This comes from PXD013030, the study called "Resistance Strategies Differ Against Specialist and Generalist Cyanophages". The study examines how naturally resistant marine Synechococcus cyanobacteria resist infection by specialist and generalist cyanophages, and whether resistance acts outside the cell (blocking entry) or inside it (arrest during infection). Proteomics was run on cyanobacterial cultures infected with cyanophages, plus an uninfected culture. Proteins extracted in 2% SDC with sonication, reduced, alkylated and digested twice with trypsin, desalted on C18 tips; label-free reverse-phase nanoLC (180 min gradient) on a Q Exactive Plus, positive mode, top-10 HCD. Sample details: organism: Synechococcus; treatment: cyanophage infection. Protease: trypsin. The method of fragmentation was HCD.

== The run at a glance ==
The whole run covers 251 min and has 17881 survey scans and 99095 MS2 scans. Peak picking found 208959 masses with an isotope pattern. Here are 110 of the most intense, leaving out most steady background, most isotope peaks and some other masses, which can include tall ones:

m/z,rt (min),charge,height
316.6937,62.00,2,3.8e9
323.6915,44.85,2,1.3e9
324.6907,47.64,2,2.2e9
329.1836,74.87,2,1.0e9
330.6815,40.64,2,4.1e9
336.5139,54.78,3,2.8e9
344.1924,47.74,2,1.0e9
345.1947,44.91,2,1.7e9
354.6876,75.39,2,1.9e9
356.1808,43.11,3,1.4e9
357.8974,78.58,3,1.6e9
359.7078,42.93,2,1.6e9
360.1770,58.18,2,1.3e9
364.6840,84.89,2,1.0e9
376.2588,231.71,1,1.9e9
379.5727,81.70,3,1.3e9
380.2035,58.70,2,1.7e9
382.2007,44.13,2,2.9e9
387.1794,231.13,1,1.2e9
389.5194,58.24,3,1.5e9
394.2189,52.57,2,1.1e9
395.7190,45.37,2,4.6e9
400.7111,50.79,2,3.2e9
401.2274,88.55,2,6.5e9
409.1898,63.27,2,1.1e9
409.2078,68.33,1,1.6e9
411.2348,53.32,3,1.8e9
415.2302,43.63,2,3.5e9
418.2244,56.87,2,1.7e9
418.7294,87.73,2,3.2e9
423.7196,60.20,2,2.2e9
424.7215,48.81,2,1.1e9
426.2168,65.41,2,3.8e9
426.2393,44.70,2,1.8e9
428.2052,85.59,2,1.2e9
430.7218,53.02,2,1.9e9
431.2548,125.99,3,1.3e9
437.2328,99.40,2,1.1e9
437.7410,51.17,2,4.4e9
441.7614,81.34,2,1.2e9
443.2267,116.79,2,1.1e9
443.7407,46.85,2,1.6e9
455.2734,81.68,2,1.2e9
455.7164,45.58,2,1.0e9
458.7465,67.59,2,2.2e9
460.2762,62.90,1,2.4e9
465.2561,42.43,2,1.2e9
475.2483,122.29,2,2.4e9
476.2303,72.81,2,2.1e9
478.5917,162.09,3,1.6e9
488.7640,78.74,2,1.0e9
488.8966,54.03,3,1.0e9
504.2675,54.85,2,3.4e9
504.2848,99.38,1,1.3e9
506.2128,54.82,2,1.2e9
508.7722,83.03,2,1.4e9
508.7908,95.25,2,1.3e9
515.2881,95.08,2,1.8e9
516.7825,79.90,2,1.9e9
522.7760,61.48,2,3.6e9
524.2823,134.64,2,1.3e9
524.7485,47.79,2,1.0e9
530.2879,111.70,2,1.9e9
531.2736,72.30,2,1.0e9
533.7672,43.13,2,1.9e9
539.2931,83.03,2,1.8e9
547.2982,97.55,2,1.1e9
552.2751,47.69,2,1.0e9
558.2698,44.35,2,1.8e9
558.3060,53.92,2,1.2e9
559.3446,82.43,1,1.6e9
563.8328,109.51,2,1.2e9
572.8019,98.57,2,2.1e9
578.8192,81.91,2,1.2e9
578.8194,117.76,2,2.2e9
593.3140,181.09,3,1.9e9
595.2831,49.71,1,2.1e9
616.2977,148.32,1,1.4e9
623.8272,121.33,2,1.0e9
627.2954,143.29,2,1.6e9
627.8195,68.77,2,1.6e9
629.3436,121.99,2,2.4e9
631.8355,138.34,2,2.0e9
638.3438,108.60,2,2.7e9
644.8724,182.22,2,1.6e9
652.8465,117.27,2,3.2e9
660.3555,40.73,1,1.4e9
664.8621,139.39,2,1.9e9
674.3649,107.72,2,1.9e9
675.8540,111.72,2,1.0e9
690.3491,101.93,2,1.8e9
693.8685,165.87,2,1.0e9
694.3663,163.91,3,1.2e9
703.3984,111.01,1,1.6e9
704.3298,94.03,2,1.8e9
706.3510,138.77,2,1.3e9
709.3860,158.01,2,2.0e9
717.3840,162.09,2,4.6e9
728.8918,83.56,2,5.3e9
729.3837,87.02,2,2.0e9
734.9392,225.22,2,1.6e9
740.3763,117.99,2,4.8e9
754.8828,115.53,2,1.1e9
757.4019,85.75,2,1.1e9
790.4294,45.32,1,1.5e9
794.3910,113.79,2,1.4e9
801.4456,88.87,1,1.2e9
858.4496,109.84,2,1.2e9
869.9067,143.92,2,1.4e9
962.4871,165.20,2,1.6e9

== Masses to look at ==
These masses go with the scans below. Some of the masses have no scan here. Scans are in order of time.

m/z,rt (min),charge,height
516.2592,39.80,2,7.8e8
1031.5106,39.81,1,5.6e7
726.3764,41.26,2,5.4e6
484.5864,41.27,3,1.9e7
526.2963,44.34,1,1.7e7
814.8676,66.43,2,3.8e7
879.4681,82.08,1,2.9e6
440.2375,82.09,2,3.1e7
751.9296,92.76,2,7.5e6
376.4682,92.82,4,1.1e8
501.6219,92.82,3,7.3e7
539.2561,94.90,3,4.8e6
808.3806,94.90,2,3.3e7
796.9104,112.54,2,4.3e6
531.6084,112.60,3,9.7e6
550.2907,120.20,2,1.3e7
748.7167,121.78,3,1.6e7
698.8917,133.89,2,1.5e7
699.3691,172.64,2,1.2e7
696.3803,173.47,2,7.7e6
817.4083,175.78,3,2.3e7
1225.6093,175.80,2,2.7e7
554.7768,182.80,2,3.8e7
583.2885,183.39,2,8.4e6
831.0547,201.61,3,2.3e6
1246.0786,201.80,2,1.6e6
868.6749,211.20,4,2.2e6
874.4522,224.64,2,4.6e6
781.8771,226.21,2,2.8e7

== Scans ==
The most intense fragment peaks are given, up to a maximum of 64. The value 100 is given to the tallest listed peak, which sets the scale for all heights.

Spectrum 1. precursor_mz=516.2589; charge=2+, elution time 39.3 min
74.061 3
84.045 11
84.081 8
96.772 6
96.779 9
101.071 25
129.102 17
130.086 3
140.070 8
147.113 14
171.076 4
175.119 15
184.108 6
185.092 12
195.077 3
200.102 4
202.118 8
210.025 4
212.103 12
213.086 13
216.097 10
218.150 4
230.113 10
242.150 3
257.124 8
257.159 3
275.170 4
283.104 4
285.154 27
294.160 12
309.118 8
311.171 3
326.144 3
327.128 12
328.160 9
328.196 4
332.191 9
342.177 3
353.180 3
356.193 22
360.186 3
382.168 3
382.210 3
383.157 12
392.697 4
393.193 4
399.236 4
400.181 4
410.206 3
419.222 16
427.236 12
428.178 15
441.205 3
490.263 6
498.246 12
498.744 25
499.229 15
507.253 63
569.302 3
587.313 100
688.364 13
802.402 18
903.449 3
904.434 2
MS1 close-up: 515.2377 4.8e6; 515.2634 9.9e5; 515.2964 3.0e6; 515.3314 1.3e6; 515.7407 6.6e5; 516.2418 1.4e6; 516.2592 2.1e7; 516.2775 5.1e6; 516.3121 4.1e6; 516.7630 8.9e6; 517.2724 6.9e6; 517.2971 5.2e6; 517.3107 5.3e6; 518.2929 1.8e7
Proposed peptide: QTNTPASGGAK, 99%
Fragment matches: 74.061: Imm-T; 84.045: Imm-Q-NH3; 84.081: Imm-K-NH3; 101.071: a1; 129.102: y1-H2O; 130.086: y1-NH3; 147.113: y1; 202.118: a2; 212.103: b2-H2O; 213.086: b2-NH3; 216.097: TN internal; 218.150: y2; 230.113: b2; 257.159: y3-H2O; 275.170: y3; 285.154: y7-H2O 2+; 294.160: y7 2+; 326.144: b3-H2O; 327.128: b3-NH3; 332.191: y4; 392.697: y9-H2O 2+; 393.193: y9-NH3 2+; 419.222: y5; 428.178: b4-NH3; 441.205: PASGGA internal; 490.263: y6; 507.253: p-H2O 2+; 569.302: y7-H2O; 587.313: y7; 688.364: y8; 802.402: y9; 903.449: y10

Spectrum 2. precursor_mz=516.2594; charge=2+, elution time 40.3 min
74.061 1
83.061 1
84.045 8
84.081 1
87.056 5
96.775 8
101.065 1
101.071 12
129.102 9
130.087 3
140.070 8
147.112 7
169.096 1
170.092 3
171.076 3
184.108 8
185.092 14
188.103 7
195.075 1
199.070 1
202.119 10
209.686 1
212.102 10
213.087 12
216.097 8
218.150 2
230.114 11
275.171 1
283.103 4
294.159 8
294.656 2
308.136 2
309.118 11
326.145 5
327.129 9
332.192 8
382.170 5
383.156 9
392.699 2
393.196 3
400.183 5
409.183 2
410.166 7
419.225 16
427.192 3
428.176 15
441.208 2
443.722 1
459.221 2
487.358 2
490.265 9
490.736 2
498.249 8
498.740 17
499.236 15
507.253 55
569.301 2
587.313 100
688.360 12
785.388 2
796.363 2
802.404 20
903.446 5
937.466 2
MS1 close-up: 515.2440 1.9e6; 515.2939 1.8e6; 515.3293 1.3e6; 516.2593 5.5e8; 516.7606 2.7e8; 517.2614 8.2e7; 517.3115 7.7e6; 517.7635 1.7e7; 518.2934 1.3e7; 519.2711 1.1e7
The same precursor as scan 1. Recurring here: that scan's y4, y5, y6, y7, y7 2+, y8, y9 and y10.
Proposed peptide: QTNTPASGGAK, 99%
Fragment matches: 74.061: Imm-T; 84.045: Imm-Q-NH3; 84.081: Imm-K-NH3; 87.056: Imm-N; 101.071: a1; 129.102: y1-H2O; 130.087: y1-NH3; 147.112: y1; 169.096: PA internal; 188.103: TN-CO internal; 202.119: a2; 212.102: b2-H2O; 213.087: b2-NH3; 216.097: TN internal; 218.150: y2; 230.114: b2; 275.171: y3; 294.159: y7 2+; 326.145: b3-H2O; 327.129: b3-NH3; 332.192: y4; 392.699: y9-H2O 2+; 393.196: y9-NH3 2+; 419.225: y5; 427.192: b4-H2O; 428.176: b4-NH3; 441.208: PASGGA internal; 443.722: y10-NH3 2+; 490.265: y6; 507.253: p-H2O 2+; 569.301: y7-H2O; 587.313: y7; 688.360: y8; 796.363: b9-H2O; 802.404: y9; 903.446: y10

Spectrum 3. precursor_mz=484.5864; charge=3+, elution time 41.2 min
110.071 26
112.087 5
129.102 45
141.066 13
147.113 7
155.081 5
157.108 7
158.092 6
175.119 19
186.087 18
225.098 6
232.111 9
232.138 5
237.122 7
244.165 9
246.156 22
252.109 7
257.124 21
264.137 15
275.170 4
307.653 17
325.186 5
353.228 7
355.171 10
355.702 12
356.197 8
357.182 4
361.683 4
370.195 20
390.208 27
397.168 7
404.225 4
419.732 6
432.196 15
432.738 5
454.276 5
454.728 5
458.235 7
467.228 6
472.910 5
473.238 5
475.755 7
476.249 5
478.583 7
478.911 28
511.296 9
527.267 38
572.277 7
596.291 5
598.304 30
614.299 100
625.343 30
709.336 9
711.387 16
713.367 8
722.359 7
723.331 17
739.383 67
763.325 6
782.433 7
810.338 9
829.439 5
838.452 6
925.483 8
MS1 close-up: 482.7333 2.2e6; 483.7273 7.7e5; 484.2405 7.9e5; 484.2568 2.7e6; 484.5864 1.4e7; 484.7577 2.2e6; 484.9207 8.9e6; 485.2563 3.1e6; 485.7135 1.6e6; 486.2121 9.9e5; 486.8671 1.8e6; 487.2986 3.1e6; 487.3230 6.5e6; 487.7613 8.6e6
Proposed peptide: RPVTGNNVSHSQR, 99%
Fragment matches: 110.071: Imm-H; 112.087: Imm-R-NH3; 157.108: y1-H2O; 158.092: y1-NH3; 175.119: y1; 225.098: SH internal; 264.137: y4 2+; 307.653: y5 2+; 353.228: b3; 361.683: b7-NH3 2+; 370.195: b7 2+; 390.208: y3; 419.732: b8 2+; 454.276: b4; 454.728: b9-NH3 2+; 478.583: p-H2O 3+; 478.911: p-NH3 3+; 511.296: b5; 527.267: y4; 596.291: y5-H2O; 614.299: y5; 625.343: b6; 711.387: a7; 713.367: y6; 722.359: b7-NH3; 739.383: b7; 838.452: b8; 925.483: b9

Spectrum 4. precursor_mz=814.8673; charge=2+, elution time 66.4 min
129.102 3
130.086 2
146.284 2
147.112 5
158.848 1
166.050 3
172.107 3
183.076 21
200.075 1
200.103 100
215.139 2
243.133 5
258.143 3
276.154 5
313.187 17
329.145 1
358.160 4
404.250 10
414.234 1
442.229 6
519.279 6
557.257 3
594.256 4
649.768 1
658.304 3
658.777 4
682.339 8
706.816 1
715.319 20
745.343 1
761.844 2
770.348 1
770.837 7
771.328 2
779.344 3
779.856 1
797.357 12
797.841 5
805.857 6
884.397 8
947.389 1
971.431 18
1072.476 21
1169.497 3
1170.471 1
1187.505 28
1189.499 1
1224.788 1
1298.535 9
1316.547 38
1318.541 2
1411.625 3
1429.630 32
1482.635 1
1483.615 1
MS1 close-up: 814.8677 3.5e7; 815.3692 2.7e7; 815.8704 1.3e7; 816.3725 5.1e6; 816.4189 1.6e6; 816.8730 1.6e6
Proposed peptide: [+57.0215]-QIEETDSSYDKEK, 70%
Fragment matches: 129.102: y1-H2O; 130.086: y1-NH3; 147.112: y1; 258.143: y2-H2O; 276.154: y2; 404.250: y3; 519.279: y4; 557.257: b4; 658.304: b5; 682.339: y5; 805.857: p-H2O 2+; 947.389: b8; 971.431: y8; 1072.476: y9; 1482.635: b12

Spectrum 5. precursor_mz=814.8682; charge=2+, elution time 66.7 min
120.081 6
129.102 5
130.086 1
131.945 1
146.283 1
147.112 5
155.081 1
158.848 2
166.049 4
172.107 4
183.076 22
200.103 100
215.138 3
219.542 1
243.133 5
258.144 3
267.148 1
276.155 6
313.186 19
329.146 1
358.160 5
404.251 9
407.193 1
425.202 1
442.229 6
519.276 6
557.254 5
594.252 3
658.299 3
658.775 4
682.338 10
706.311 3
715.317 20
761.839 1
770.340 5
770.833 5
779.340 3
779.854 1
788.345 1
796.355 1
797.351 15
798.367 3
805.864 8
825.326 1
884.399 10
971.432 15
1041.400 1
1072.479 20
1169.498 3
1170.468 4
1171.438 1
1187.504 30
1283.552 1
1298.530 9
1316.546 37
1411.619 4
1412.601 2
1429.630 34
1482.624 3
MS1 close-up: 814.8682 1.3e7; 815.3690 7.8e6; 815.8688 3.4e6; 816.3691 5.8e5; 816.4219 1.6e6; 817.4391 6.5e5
Proposed peptide: [+57.0215]-QIEETDSSYDKEK, 70%
Fragment matches: 129.102: y1-H2O; 130.086: y1-NH3; 147.112: y1; 258.144: y2-H2O; 276.155: y2; 404.251: y3; 519.276: y4; 557.254: b4; 658.299: b5; 682.338: y5; 805.864: p-H2O 2+; 971.432: y8; 1072.479: y9; 1482.624: b12

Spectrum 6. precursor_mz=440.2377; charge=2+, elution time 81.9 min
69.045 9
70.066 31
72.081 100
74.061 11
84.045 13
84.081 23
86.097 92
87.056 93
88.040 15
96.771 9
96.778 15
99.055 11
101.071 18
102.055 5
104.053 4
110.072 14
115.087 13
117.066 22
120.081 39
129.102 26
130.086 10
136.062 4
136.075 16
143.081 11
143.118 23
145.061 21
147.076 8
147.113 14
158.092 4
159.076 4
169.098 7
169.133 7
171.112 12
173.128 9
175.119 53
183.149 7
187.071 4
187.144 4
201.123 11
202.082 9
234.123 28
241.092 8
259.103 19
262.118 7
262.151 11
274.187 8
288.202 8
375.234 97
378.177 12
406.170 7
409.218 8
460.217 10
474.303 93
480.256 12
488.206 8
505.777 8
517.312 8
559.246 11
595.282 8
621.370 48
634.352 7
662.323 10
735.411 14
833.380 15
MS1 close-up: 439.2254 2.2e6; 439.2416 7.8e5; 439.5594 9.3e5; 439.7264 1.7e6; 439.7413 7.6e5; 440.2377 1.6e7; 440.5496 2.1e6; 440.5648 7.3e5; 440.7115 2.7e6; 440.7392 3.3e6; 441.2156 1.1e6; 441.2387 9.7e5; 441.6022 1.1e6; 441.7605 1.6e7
Proposed peptide: GSNFVTVR, 99%
Fragment matches: 72.081: Imm-V; 74.061: Imm-T; 87.056: Imm-N; 117.066: a2; 120.081: Imm-F; 145.061: b2; 158.092: y1-NH3; 173.128: VT-CO internal; 175.119: y1; 201.123: VT internal; 202.082: SN internal; 234.123: NF-CO internal; 241.092: b3-H2O; 259.103: b3; 262.118: NF internal; 274.187: y2; 375.234: y3; 378.177: a4; 406.170: b4; 474.303: y4; 621.370: y5; 735.411: y6

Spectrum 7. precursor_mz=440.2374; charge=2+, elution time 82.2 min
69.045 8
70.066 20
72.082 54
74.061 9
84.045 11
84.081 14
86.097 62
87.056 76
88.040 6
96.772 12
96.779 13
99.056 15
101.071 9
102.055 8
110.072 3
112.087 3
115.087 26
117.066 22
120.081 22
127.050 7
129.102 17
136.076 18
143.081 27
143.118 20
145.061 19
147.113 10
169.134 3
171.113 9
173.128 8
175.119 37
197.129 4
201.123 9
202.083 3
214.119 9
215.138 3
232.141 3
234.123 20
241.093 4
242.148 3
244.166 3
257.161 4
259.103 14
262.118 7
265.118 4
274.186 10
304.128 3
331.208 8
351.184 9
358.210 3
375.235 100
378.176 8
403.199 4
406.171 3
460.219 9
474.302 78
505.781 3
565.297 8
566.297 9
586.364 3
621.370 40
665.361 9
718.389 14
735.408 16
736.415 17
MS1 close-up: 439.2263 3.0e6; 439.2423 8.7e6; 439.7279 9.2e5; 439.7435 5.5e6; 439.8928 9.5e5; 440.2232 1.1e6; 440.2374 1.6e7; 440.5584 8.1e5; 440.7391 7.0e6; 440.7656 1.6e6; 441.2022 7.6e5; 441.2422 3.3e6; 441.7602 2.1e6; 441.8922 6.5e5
The same precursor as scan 6 and at about the same time. The peaks in common include that scan's b3, b4, y1, y2, y3, y4, y5 and y6.
Proposed peptide: GSNFVTVR, 99%
Fragment matches: 72.082: Imm-V; 74.061: Imm-T; 87.056: Imm-N; 112.087: Imm-R-NH3; 117.066: a2; 120.081: Imm-F; 127.050: b2-H2O; 145.061: b2; 173.128: VT-CO internal; 175.119: y1; 201.123: VT internal; 202.083: SN internal; 234.123: NF-CO internal; 241.093: b3-H2O; 257.161: y2-NH3; 259.103: b3; 262.118: NF internal; 274.186: y2; 358.210: y3-NH3; 375.235: y3; 378.176: a4; 406.171: b4; 474.302: y4; 621.370: y5; 718.389: y6-NH3; 735.408: y6

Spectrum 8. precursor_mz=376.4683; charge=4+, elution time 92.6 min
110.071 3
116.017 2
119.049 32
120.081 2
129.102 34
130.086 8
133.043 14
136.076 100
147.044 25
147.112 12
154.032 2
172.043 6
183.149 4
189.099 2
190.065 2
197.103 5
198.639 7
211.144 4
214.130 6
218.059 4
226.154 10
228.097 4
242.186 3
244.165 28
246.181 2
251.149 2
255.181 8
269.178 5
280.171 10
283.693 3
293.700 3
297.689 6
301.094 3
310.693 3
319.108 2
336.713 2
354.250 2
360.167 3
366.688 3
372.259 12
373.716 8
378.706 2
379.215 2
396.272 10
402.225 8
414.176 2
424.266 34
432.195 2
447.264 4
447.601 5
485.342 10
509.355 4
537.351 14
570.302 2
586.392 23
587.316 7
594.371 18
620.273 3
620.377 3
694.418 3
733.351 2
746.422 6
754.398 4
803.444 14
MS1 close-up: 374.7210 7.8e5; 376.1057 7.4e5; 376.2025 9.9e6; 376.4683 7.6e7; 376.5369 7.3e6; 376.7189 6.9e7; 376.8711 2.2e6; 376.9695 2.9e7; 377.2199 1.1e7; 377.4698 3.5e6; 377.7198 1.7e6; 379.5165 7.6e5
Proposed peptide: YGRPLLGC[+57.0215]TIKPK, 99%
Fragment matches: 129.102: y1-H2O; 130.086: y1-NH3; 133.043: Imm-C(cam); 136.076: Imm-Y; 147.112: y1; 183.149: PL-CO internal; 189.099: b3 2+; 190.065: GC[+57.0215]-CO internal; 211.144: PL internal; 214.130: GR internal; 218.059: GC[+57.0215] internal; 226.154: y2-H2O; 242.186: IK internal; 244.165: y2; 293.700: y5 2+; 301.094: GC[+57.0215]T-H2O internal; 319.108: GC[+57.0215]T internal; 354.250: y3-H2O; 360.167: b3-NH3; 372.259: y3; 373.716: y6 2+; 402.225: y7 2+; 424.266: GRPL internal; 447.264: y12 3+; 447.601: y12 3+ M+1; 485.342: y4; 570.302: b5-NH3; 586.392: y5; 746.422: y6; 803.444: y7

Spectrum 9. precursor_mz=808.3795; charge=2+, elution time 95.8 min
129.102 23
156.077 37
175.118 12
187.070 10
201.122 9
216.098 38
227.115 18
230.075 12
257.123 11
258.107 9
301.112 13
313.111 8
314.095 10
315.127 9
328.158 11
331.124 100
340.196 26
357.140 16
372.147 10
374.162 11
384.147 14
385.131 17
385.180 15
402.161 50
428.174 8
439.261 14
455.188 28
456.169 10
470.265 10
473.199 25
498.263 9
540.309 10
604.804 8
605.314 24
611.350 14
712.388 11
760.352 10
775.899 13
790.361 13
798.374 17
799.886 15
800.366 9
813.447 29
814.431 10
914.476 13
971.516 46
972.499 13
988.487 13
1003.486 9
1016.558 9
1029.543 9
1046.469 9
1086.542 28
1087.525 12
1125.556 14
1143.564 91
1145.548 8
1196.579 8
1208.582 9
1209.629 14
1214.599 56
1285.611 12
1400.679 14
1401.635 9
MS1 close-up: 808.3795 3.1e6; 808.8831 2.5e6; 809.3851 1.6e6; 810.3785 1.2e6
Proposed peptide: TNDAAGDGTTTATVLAH, 99%
Fragment matches: 156.077: y1; 187.070: DA internal; 201.122: TV internal; 216.098: b2; 227.115: y2; 230.075: ND internal; 258.107: DAA internal; 301.112: NDA internal; 313.111: b3-H2O; 314.095: b3-NH3; 331.124: b3; 340.196: y3; 384.147: b4-H2O; 385.131: b4-NH3; 402.161: b4; 439.261: y4; 455.188: b5-H2O; 456.169: b5-NH3; 473.199: b5; 540.309: y5; 611.350: y6; 813.447: y8; 971.516: y10; 1086.542: y11; 1125.556: y12-H2O; 1143.564: y12; 1196.579: y13-H2O; 1214.599: y13

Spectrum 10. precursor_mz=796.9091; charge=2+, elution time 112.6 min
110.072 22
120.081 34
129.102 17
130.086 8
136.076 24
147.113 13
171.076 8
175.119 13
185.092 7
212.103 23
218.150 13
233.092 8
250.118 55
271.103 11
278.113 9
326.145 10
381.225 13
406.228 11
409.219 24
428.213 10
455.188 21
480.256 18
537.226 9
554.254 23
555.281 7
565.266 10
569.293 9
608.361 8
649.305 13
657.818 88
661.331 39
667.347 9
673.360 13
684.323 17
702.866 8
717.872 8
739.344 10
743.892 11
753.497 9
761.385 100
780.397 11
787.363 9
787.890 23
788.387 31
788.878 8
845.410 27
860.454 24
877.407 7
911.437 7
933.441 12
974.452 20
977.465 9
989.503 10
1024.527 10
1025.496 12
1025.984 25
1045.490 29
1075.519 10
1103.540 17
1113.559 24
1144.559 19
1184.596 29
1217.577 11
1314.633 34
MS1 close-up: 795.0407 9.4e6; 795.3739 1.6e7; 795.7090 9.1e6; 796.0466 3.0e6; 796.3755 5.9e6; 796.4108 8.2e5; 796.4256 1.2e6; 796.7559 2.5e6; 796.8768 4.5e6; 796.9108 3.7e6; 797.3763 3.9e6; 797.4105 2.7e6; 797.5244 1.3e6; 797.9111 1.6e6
Proposed peptide: ASLHASNVMLYSTAK, 99%
Fragment matches: 110.072: Imm-H; 129.102: y1-H2O; 130.086: y1-NH3; 136.076: Imm-Y; 147.113: y1; 218.150: y2; 381.225: a4; 406.228: y4; 409.219: b4; 480.256: b5; 569.293: y5; 661.331: y12 2+; 717.872: y13 2+; 761.385: y14 2+; 780.397: b8; 788.387: p-NH3 2+; 911.437: b9; 1024.527: b10; 1113.559: y10; 1184.596: y11

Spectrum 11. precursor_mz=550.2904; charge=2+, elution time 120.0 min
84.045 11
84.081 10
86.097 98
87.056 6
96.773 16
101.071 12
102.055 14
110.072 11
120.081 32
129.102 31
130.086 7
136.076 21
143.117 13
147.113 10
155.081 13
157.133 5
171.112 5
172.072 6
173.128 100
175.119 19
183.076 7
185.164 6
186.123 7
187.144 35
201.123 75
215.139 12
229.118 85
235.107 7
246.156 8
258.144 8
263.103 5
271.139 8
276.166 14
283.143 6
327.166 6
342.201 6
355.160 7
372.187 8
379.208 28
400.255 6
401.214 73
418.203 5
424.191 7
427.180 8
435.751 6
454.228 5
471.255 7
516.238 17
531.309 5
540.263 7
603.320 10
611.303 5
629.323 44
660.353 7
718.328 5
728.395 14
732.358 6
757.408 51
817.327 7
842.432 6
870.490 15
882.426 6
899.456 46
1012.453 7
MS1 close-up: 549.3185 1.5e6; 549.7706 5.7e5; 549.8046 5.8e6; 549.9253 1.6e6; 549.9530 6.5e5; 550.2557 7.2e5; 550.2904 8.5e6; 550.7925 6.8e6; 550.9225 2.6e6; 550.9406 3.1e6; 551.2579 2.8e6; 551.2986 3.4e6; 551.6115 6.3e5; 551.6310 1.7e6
Proposed peptide: SLGNVLDPER, 99%
Fragment matches: 84.045: Imm-E-H2O; 86.097: Imm-L/I; 87.056: Imm-N; 102.055: Imm-E; 143.117: LG-CO internal; 171.112: LG internal; 172.072: GN internal; 173.128: a2; 175.119: y1; 201.123: b2; 229.118: LD internal; 258.144: b3; 271.139: GNV internal; 355.160: b4-NH3; 372.187: b4; 401.214: y3; 454.228: b5-NH3; 471.255: b5; 516.238: y4; 629.323: y5; 728.395: y6; 842.432: y7; 882.426: y8-NH3; 899.456: y8

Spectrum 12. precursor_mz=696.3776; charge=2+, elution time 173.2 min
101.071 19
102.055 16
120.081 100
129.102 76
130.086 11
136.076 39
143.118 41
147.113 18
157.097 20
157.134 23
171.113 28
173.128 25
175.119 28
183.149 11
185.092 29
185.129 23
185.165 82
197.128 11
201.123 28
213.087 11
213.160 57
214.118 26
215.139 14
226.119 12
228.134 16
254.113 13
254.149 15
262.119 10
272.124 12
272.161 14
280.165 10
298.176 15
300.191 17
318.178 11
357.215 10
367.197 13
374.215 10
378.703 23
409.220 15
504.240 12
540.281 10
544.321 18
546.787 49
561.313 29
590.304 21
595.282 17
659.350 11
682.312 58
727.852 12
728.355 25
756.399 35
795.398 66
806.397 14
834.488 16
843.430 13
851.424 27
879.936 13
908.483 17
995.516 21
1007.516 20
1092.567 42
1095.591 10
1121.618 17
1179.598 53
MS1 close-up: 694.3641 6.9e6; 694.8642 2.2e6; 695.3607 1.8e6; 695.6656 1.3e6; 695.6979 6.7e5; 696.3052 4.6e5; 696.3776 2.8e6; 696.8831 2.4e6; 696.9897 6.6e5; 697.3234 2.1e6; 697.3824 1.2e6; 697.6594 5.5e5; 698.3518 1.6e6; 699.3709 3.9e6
Proposed peptide: VISPSILSADFSR, 99%
Fragment matches: 120.081: Imm-F; 157.097: SP-CO internal; 173.128: IS-CO internal; 175.119: y1; 185.092: SP internal; 185.165: a2; 201.123: IS internal; 213.160: b2; 254.113: SPS-H2O internal; 254.149: LSA-H2O internal; 272.124: SPS internal; 272.161: LSA internal; 280.165: ISP-H2O internal; 298.176: ISP internal; 300.191: b3; 409.220: y3; 546.787: y10 2+; 590.304: y11 2+; 595.282: y5; 682.312: y6; 795.398: y7; 908.483: y8; 995.516: y9; 1092.567: y10; 1179.598: y11

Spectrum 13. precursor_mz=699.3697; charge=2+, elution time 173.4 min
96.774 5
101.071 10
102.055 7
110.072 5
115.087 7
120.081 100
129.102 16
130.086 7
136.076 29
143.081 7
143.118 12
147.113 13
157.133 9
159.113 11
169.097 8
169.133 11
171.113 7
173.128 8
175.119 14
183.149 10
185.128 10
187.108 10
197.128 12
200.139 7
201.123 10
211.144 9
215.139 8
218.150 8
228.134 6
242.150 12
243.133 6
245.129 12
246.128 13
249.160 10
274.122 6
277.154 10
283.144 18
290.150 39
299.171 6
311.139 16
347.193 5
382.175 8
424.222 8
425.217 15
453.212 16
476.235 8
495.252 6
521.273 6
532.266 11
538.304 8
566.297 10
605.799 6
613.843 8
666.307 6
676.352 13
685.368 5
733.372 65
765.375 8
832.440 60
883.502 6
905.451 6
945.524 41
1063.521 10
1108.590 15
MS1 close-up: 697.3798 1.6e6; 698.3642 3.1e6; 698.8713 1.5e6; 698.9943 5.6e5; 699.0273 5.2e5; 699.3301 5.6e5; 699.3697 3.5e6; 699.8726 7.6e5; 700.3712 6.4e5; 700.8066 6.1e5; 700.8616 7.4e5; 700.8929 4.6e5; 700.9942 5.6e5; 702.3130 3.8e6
Proposed peptide: AAFYLVGSIEEAK, 99%
Fragment matches: 102.055: Imm-E; 115.087: a2; 120.081: Imm-F; 129.102: y1-H2O; 130.086: y1-NH3; 136.076: Imm-Y; 143.081: b2; 147.113: y1; 200.139: y2-H2O; 201.123: y2-NH3; 215.139: IE-CO internal; 218.150: y2; 243.133: IE internal; 249.160: YL-CO internal; 277.154: YL internal; 283.144: FY-CO internal; 290.150: b3; 311.139: FY internal; 347.193: y3; 382.175: AFY internal; 424.222: FYL internal; 425.217: a4; 453.212: b4; 476.235: y4; 538.304: a5; 566.297: b5; 676.352: y6; 733.372: y7; 832.440: y8; 945.524: y9; 1108.590: y10

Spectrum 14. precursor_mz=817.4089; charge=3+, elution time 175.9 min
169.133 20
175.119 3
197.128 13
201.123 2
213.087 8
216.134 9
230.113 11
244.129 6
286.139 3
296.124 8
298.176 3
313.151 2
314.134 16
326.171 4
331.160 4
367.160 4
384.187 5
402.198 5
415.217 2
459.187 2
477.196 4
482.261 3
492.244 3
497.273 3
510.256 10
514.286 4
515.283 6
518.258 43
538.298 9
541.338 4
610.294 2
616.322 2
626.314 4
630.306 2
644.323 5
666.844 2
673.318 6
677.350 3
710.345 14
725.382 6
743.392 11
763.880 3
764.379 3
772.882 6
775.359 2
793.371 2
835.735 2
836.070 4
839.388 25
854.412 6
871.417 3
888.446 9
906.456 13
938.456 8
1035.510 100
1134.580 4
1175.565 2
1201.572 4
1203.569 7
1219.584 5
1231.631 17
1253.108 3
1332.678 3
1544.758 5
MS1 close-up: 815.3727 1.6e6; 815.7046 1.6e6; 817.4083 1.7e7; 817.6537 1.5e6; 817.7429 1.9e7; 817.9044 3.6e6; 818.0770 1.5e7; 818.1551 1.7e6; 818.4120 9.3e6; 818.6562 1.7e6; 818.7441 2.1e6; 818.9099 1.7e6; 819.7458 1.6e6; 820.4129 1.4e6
Proposed peptide: TQTAIEVYPDTPVPVEGDYSLR, 99%
Fragment matches: 169.133: PV-CO internal; 175.119: y1; 197.128: PV internal; 201.123: SL internal; 213.087: b2-NH3; 230.113: b2; 286.139: VEG internal; 298.176: TPV internal; 313.151: b3-H2O; 314.134: b3-NH3; 326.171: PVE internal; 331.160: b3; 384.187: b4-H2O; 402.198: b4; 415.217: TAIE internal; 477.196: YPDT internal; 497.273: b5-H2O; 510.256: PDTPV internal; 515.283: b5; 518.258: y9 2+; 538.298: y4; 616.322: y11 2+; 626.314: b6-H2O; 644.323: b6; 666.844: y12 2+; 710.345: y6; 725.382: b7-H2O; 743.392: b7; 763.880: y14-H2O 2+; 764.379: y14-H2O 2+ M+1; 772.882: y14 2+; 839.388: y7; 854.412: y15 2+; 888.446: b8-H2O; 906.456: b8; 938.456: y8; 1035.510: y9; 1134.580: y10; 1201.572: b11-H2O; 1219.584: b11; 1231.631: y11; 1332.678: y12; 1544.758: y14

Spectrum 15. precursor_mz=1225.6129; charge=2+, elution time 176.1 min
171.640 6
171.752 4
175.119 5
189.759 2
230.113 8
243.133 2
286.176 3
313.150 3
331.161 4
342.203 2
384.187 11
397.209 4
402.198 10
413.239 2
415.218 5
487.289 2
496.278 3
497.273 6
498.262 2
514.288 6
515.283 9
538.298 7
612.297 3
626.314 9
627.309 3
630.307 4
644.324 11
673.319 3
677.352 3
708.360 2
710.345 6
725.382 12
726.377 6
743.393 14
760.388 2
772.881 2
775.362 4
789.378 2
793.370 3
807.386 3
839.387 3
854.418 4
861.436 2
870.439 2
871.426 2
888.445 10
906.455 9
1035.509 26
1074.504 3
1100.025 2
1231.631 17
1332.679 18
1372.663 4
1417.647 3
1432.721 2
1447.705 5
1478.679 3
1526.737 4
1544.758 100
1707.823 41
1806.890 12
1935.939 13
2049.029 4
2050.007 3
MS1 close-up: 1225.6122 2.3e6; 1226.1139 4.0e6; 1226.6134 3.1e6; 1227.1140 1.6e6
Same neutral mass as scan 14, in a different charge state and at about the same time. Shared peaks include scan 14's y6, y7, y9, y11, y12, y14, y14 2+ and y15 2+.
Proposed peptide: TQTAIEVYPDTPVPVEGDYSLR, 99%
Fragment matches: 175.119: y1; 230.113: b2; 243.133: IE internal; 286.176: TAI internal; 313.150: b3-H2O; 331.161: b3; 342.203: IEV internal; 384.187: b4-H2O; 402.198: b4; 413.239: AIEV internal; 415.218: TAIE internal; 487.289: a5; 497.273: b5-H2O; 515.283: b5; 538.298: y4; 626.314: b6-H2O; 644.324: b6; 710.345: y6; 725.382: b7-H2O; 743.393: b7; 772.881: y14 2+; 839.387: y7; 854.418: y15 2+; 888.445: b8-H2O; 906.455: b8; 1035.509: y9; 1231.631: y11; 1332.679: y12; 1447.705: y13; 1526.737: y14-H2O; 1544.758: y14; 1707.823: y15; 1806.890: y16; 1935.939: y17; 2049.029: y18

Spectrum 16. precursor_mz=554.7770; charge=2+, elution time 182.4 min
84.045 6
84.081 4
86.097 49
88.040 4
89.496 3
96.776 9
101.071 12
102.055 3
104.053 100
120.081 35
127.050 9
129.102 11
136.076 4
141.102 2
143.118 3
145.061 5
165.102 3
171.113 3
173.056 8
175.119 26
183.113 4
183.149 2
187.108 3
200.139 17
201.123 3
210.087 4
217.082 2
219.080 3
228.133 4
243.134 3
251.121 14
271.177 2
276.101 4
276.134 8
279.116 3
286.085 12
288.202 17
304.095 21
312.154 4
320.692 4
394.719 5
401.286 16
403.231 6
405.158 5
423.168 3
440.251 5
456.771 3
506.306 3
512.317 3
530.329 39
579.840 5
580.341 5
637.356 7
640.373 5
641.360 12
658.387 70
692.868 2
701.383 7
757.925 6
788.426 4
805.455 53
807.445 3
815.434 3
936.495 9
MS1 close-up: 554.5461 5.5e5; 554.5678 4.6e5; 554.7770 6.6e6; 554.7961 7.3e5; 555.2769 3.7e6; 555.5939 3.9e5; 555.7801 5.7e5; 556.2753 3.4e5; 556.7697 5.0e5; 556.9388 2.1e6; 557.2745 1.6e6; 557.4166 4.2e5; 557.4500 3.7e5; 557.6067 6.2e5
Proposed peptide: GDMFQELLR, 99%
Fragment matches: 84.045: Imm-E-H2O; 86.097: Imm-L/I; 88.040: Imm-D; 101.071: Imm-Q; 102.055: Imm-E; 104.053: Imm-M; 120.081: Imm-F; 145.061: a2; 173.056: b2; 175.119: y1; 243.134: EL internal; 251.121: MF-CO internal; 271.177: y2-NH3; 276.101: a3; 276.134: FQ internal; 279.116: MF internal; 286.085: b3-H2O; 288.202: y2; 304.095: b3; 320.692: y5-H2O 2+; 394.719: y6-NH3 2+; 401.286: y3; 403.231: y6 2+; 512.317: y4-H2O; 530.329: y4; 640.373: y5-H2O; 641.360: y5-NH3; 658.387: y5; 788.426: y6-NH3; 805.455: y6; 936.495: y7

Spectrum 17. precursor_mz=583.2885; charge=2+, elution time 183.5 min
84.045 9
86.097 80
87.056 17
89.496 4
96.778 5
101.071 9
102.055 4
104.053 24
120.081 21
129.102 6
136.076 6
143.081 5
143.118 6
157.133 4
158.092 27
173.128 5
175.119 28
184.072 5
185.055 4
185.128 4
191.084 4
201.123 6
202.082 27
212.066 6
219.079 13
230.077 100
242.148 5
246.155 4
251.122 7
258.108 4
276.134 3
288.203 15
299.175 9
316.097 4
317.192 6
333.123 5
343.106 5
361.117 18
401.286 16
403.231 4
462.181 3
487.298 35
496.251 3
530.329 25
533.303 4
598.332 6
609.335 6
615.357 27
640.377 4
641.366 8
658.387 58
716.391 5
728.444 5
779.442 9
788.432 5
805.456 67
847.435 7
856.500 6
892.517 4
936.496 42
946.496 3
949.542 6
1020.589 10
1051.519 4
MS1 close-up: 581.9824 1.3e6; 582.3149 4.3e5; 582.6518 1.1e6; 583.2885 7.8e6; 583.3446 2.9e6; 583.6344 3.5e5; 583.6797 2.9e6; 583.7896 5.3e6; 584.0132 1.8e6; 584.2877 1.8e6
Against scan 16, the neutral mass is about 57.02 Da heavier. The peaks in common include that scan's y1, y2, y3, y4, y5, y6, y6 2+ and y7. Shifted by that mass: that scan's b2 to 230.077, b3 to 361.117.
Proposed peptide: [+57.0215]-GDMFQELLR, 80%
Fragment matches: 84.045: Imm-E-H2O; 86.097: Imm-L/I; 87.056: a1; 101.071: Imm-Q; 102.055: Imm-E; 104.053: Imm-M; 120.081: Imm-F; 158.092: y1-NH3; 175.119: y1; 202.082: a2; 212.066: b2-H2O; 230.077: b2; 258.108: QE internal; 276.134: FQ internal; 288.203: y2; 333.123: a3; 343.106: b3-H2O; 361.117: b3; 401.286: y3; 403.231: y6 2+; 530.329: y4; 640.377: y5-H2O; 641.366: y5-NH3; 658.387: y5; 788.432: y6-NH3; 805.456: y6; 936.496: y7; 1051.519: y8

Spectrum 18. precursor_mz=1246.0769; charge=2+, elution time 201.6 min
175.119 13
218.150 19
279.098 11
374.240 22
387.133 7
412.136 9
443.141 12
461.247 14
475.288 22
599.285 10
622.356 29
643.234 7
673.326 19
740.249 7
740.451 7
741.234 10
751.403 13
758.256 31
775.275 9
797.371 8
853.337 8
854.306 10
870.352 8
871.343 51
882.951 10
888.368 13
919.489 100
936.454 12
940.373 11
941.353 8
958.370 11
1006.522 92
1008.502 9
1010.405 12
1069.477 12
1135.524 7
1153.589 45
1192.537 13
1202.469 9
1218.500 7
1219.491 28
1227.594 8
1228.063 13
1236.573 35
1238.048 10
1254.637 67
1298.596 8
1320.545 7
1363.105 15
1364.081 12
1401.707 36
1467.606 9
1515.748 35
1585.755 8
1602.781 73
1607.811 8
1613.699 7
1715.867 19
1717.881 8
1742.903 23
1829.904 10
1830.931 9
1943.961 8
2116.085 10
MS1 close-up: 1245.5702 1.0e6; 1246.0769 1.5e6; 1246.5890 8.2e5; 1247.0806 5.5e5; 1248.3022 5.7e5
Proposed peptide: QDDTSNNLSNFTFSPAEFTGVAK selected as M+1, 99%
Fragment matches: 218.150: y2; 374.240: y4; 443.141: b4-NH3; 475.288: y5; 622.356: y6; 643.234: b6-H2O; 751.403: y7; 758.256: b7-NH3; 870.352: b8-H2O; 871.343: b8-NH3; 888.368: b8; 919.489: y9; 958.370: b9-NH3; 1006.522: y10; 1153.589: y11; 1218.500: b11-H2O; 1219.491: b11-NH3; 1236.573: p-H2O 2+; 1254.637: y12; 1320.545: b12-NH3; 1401.707: y13; 1467.606: b13-NH3; 1515.748: y14; 1585.755: y15-NH3; 1602.781: y15; 1715.867: y16; 1829.904: y17; 1943.961: y18

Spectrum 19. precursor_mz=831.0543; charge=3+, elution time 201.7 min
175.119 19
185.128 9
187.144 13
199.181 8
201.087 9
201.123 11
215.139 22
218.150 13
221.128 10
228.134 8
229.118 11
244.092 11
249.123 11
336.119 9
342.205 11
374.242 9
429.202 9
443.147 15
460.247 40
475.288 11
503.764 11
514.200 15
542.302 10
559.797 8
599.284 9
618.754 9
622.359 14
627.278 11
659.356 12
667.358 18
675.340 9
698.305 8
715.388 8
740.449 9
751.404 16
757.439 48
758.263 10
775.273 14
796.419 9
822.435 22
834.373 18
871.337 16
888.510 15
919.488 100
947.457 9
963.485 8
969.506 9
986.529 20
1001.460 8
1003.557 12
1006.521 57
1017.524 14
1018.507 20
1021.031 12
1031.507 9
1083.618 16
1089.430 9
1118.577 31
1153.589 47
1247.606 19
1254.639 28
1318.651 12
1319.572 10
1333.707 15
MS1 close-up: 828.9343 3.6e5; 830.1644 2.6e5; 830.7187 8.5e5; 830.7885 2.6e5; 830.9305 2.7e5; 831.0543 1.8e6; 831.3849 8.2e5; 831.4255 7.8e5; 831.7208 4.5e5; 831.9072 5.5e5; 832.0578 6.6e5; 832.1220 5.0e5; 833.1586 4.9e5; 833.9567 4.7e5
Proposed peptide: QDDTSNNLSNFTFSPAEFTGVAK selected as M+1, 99%
Fragment matches: 201.087: AE internal; 201.123: y2-NH3; 218.150: y2; 221.128: FT-CO internal; 228.134: NL internal; 244.092: b2; 249.123: FT internal; 374.242: y4; 460.247: y9 2+; 475.288: y5; 503.764: y10 2+; 622.359: y6; 751.404: y7; 758.263: b7-NH3; 822.435: y8; 871.337: b8-NH3; 919.488: y9; 1006.521: y10; 1153.589: y11; 1254.639: y12

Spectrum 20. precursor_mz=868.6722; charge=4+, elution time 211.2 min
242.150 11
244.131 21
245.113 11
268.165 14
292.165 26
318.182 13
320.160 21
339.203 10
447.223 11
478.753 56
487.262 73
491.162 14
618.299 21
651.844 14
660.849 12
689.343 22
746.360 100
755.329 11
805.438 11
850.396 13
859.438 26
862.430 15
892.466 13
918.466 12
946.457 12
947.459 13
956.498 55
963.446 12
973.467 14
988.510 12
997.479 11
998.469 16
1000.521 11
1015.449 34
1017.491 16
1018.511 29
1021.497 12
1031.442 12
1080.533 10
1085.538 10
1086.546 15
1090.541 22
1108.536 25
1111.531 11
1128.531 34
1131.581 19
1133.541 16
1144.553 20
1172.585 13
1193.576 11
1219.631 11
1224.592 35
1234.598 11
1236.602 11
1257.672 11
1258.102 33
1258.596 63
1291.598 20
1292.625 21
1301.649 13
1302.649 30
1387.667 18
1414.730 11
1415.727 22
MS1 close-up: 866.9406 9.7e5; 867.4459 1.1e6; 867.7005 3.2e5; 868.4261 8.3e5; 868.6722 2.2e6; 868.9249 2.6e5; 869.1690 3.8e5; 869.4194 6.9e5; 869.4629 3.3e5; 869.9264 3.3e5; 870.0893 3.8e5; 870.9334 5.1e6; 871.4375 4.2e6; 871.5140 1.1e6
Proposed peptide: EHQLSSADFIYPLFVHEGTDVEPIGAMPGASR selected as M+1, 90%
Fragment matches: 242.150: QL internal; 244.131: y5 2+; 268.165: PIG internal; 339.203: PIGA internal; 447.223: ADFI internal; 478.753: y10 2+; 487.262: y5; 618.299: y6; 689.343: y7; 746.360: y8; 859.438: y9; 956.498: y10; 998.469: b17-H2O 2+; 1015.449: b9; 1085.538: y11; 1086.546: y11 M+1; 1090.541: y21 2+; 1128.531: b10; 1193.576: b21 2+; 1258.102: b22 2+; 1258.596: b22 2+ M+1; 1291.598: b11

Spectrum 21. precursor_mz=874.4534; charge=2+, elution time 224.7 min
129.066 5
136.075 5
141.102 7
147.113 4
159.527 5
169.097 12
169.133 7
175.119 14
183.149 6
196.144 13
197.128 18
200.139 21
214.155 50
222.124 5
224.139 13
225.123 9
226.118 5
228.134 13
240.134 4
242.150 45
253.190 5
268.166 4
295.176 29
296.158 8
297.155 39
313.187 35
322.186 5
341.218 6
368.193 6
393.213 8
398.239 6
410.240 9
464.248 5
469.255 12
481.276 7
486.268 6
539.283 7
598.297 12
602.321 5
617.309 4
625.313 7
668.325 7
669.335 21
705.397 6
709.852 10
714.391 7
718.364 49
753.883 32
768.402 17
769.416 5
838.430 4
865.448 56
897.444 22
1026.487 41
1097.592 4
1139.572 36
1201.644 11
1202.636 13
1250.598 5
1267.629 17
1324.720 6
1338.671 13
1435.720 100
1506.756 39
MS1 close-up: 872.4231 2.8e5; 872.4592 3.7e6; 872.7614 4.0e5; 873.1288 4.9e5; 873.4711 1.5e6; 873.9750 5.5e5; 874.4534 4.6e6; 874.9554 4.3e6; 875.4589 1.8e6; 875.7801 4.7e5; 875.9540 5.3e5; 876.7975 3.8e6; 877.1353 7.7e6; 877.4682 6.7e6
Proposed peptide: QIAPAQLEEVAEFFR, 99%
Fragment matches: 141.102: AP-CO internal; 169.097: AP internal; 175.119: y1; 214.155: a2; 224.139: b2-H2O; 225.123: b2-NH3; 240.134: APA internal; 242.150: b2; 295.176: b3-H2O; 296.158: b3-NH3; 297.155: PAQ internal; 313.187: b3; 322.186: y2; 368.193: APAQ internal; 393.213: b4-NH3; 410.240: b4; 464.248: b5-NH3; 469.255: y3; 481.276: b5; 539.283: PAQLE internal; 598.297: y4; 625.313: y10-H2O 2+; 668.325: PAQLEE internal; 669.335: y5; 705.397: b7-NH3; 709.852: y12-NH3 2+; 718.364: y12 2+; 753.883: y13 2+; 768.402: y6; 865.448: p-H2O 2+; 897.444: y7; 1026.487: y8; 1139.572: y9; 1250.598: y10-NH3; 1267.629: y10; 1338.671: y11; 1435.720: y12; 1506.756: y13

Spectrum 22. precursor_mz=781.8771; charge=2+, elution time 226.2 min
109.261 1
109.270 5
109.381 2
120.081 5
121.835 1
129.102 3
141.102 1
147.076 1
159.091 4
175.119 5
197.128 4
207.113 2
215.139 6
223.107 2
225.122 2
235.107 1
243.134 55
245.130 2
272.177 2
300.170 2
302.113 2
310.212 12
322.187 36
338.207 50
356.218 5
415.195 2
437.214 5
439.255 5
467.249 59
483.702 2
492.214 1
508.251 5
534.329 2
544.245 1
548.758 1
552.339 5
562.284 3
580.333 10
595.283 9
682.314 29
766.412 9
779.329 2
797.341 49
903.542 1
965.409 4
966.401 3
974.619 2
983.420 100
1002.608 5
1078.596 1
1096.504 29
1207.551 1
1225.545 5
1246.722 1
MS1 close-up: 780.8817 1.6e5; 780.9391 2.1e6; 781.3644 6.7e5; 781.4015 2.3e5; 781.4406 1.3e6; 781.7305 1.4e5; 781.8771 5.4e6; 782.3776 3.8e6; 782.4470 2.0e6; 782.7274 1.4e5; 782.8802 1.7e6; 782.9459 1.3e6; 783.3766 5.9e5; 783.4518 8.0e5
Proposed peptide: [-17.0265]-QLLEIWDSSADFR, 99%
Fragment matches: 120.081: Imm-F; 159.091: Imm-W; 175.119: y1; 197.128: a2; 207.113: b2-H2O; 215.139: LE-CO internal; 225.122: b2; 243.134: LE internal; 272.177: IW-CO internal; 300.170: IW internal; 302.113: WD internal; 310.212: a3; 322.187: y2; 338.207: b3; 356.218: LLE internal; 415.195: IWD internal; 437.214: y3; 439.255: a4; 467.249: b4; 483.702: y8-NH3 2+; 492.214: y8 2+; 508.251: y4; 548.758: y9 2+; 552.339: a5; 580.333: b5; 595.283: y5; 682.314: y6; 766.412: b6; 779.329: y7-H2O; 797.341: y7; 965.409: y8-H2O; 966.401: y8-NH3; 983.420: y8; 1096.504: y9; 1225.545: y10

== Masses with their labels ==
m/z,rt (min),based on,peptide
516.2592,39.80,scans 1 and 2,QTNTPASGGAK
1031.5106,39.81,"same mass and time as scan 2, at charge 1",QTNTPASGGAK
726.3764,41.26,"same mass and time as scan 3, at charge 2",RPVTGNNVSHSQR
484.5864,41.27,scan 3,RPVTGNNVSHSQR
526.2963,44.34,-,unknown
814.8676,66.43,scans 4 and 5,[+57.0215]-QIEETDSSYDKEK (uncertain)
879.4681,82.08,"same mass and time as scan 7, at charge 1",GSNFVTVR
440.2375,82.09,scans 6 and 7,GSNFVTVR
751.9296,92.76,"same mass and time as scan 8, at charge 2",YGRPLLGC[+57.0215]TIKPK
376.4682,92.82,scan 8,YGRPLLGC[+57.0215]TIKPK
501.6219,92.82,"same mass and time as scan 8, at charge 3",YGRPLLGC[+57.0215]TIKPK
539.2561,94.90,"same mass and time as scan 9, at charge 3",TNDAAGDGTTTATVLAH
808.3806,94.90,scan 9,TNDAAGDGTTTATVLAH
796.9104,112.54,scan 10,ASLHASNVMLYSTAK
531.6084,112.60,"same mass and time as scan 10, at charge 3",ASLHASNVMLYSTAK
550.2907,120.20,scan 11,SLGNVLDPER
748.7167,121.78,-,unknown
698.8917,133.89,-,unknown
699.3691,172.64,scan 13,AAFYLVGSIEEAK
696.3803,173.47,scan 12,VISPSILSADFSR
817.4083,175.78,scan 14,TQTAIEVYPDTPVPVEGDYSLR
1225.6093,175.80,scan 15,TQTAIEVYPDTPVPVEGDYSLR
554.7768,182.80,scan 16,GDMFQELLR
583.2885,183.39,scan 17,[+57.0215]-GDMFQELLR (uncertain)
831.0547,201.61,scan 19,QDDTSNNLSNFTFSPAEFTGVAK selected as M+1
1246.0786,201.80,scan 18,QDDTSNNLSNFTFSPAEFTGVAK selected as M+1
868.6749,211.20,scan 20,EHQLSSADFIYPLFVHEGTDVEPIGAMPGASR selected as M+1
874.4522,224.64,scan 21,QIAPAQLEEVAEFFR
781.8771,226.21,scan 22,[-17.0265]-QLLEIWDSSADFR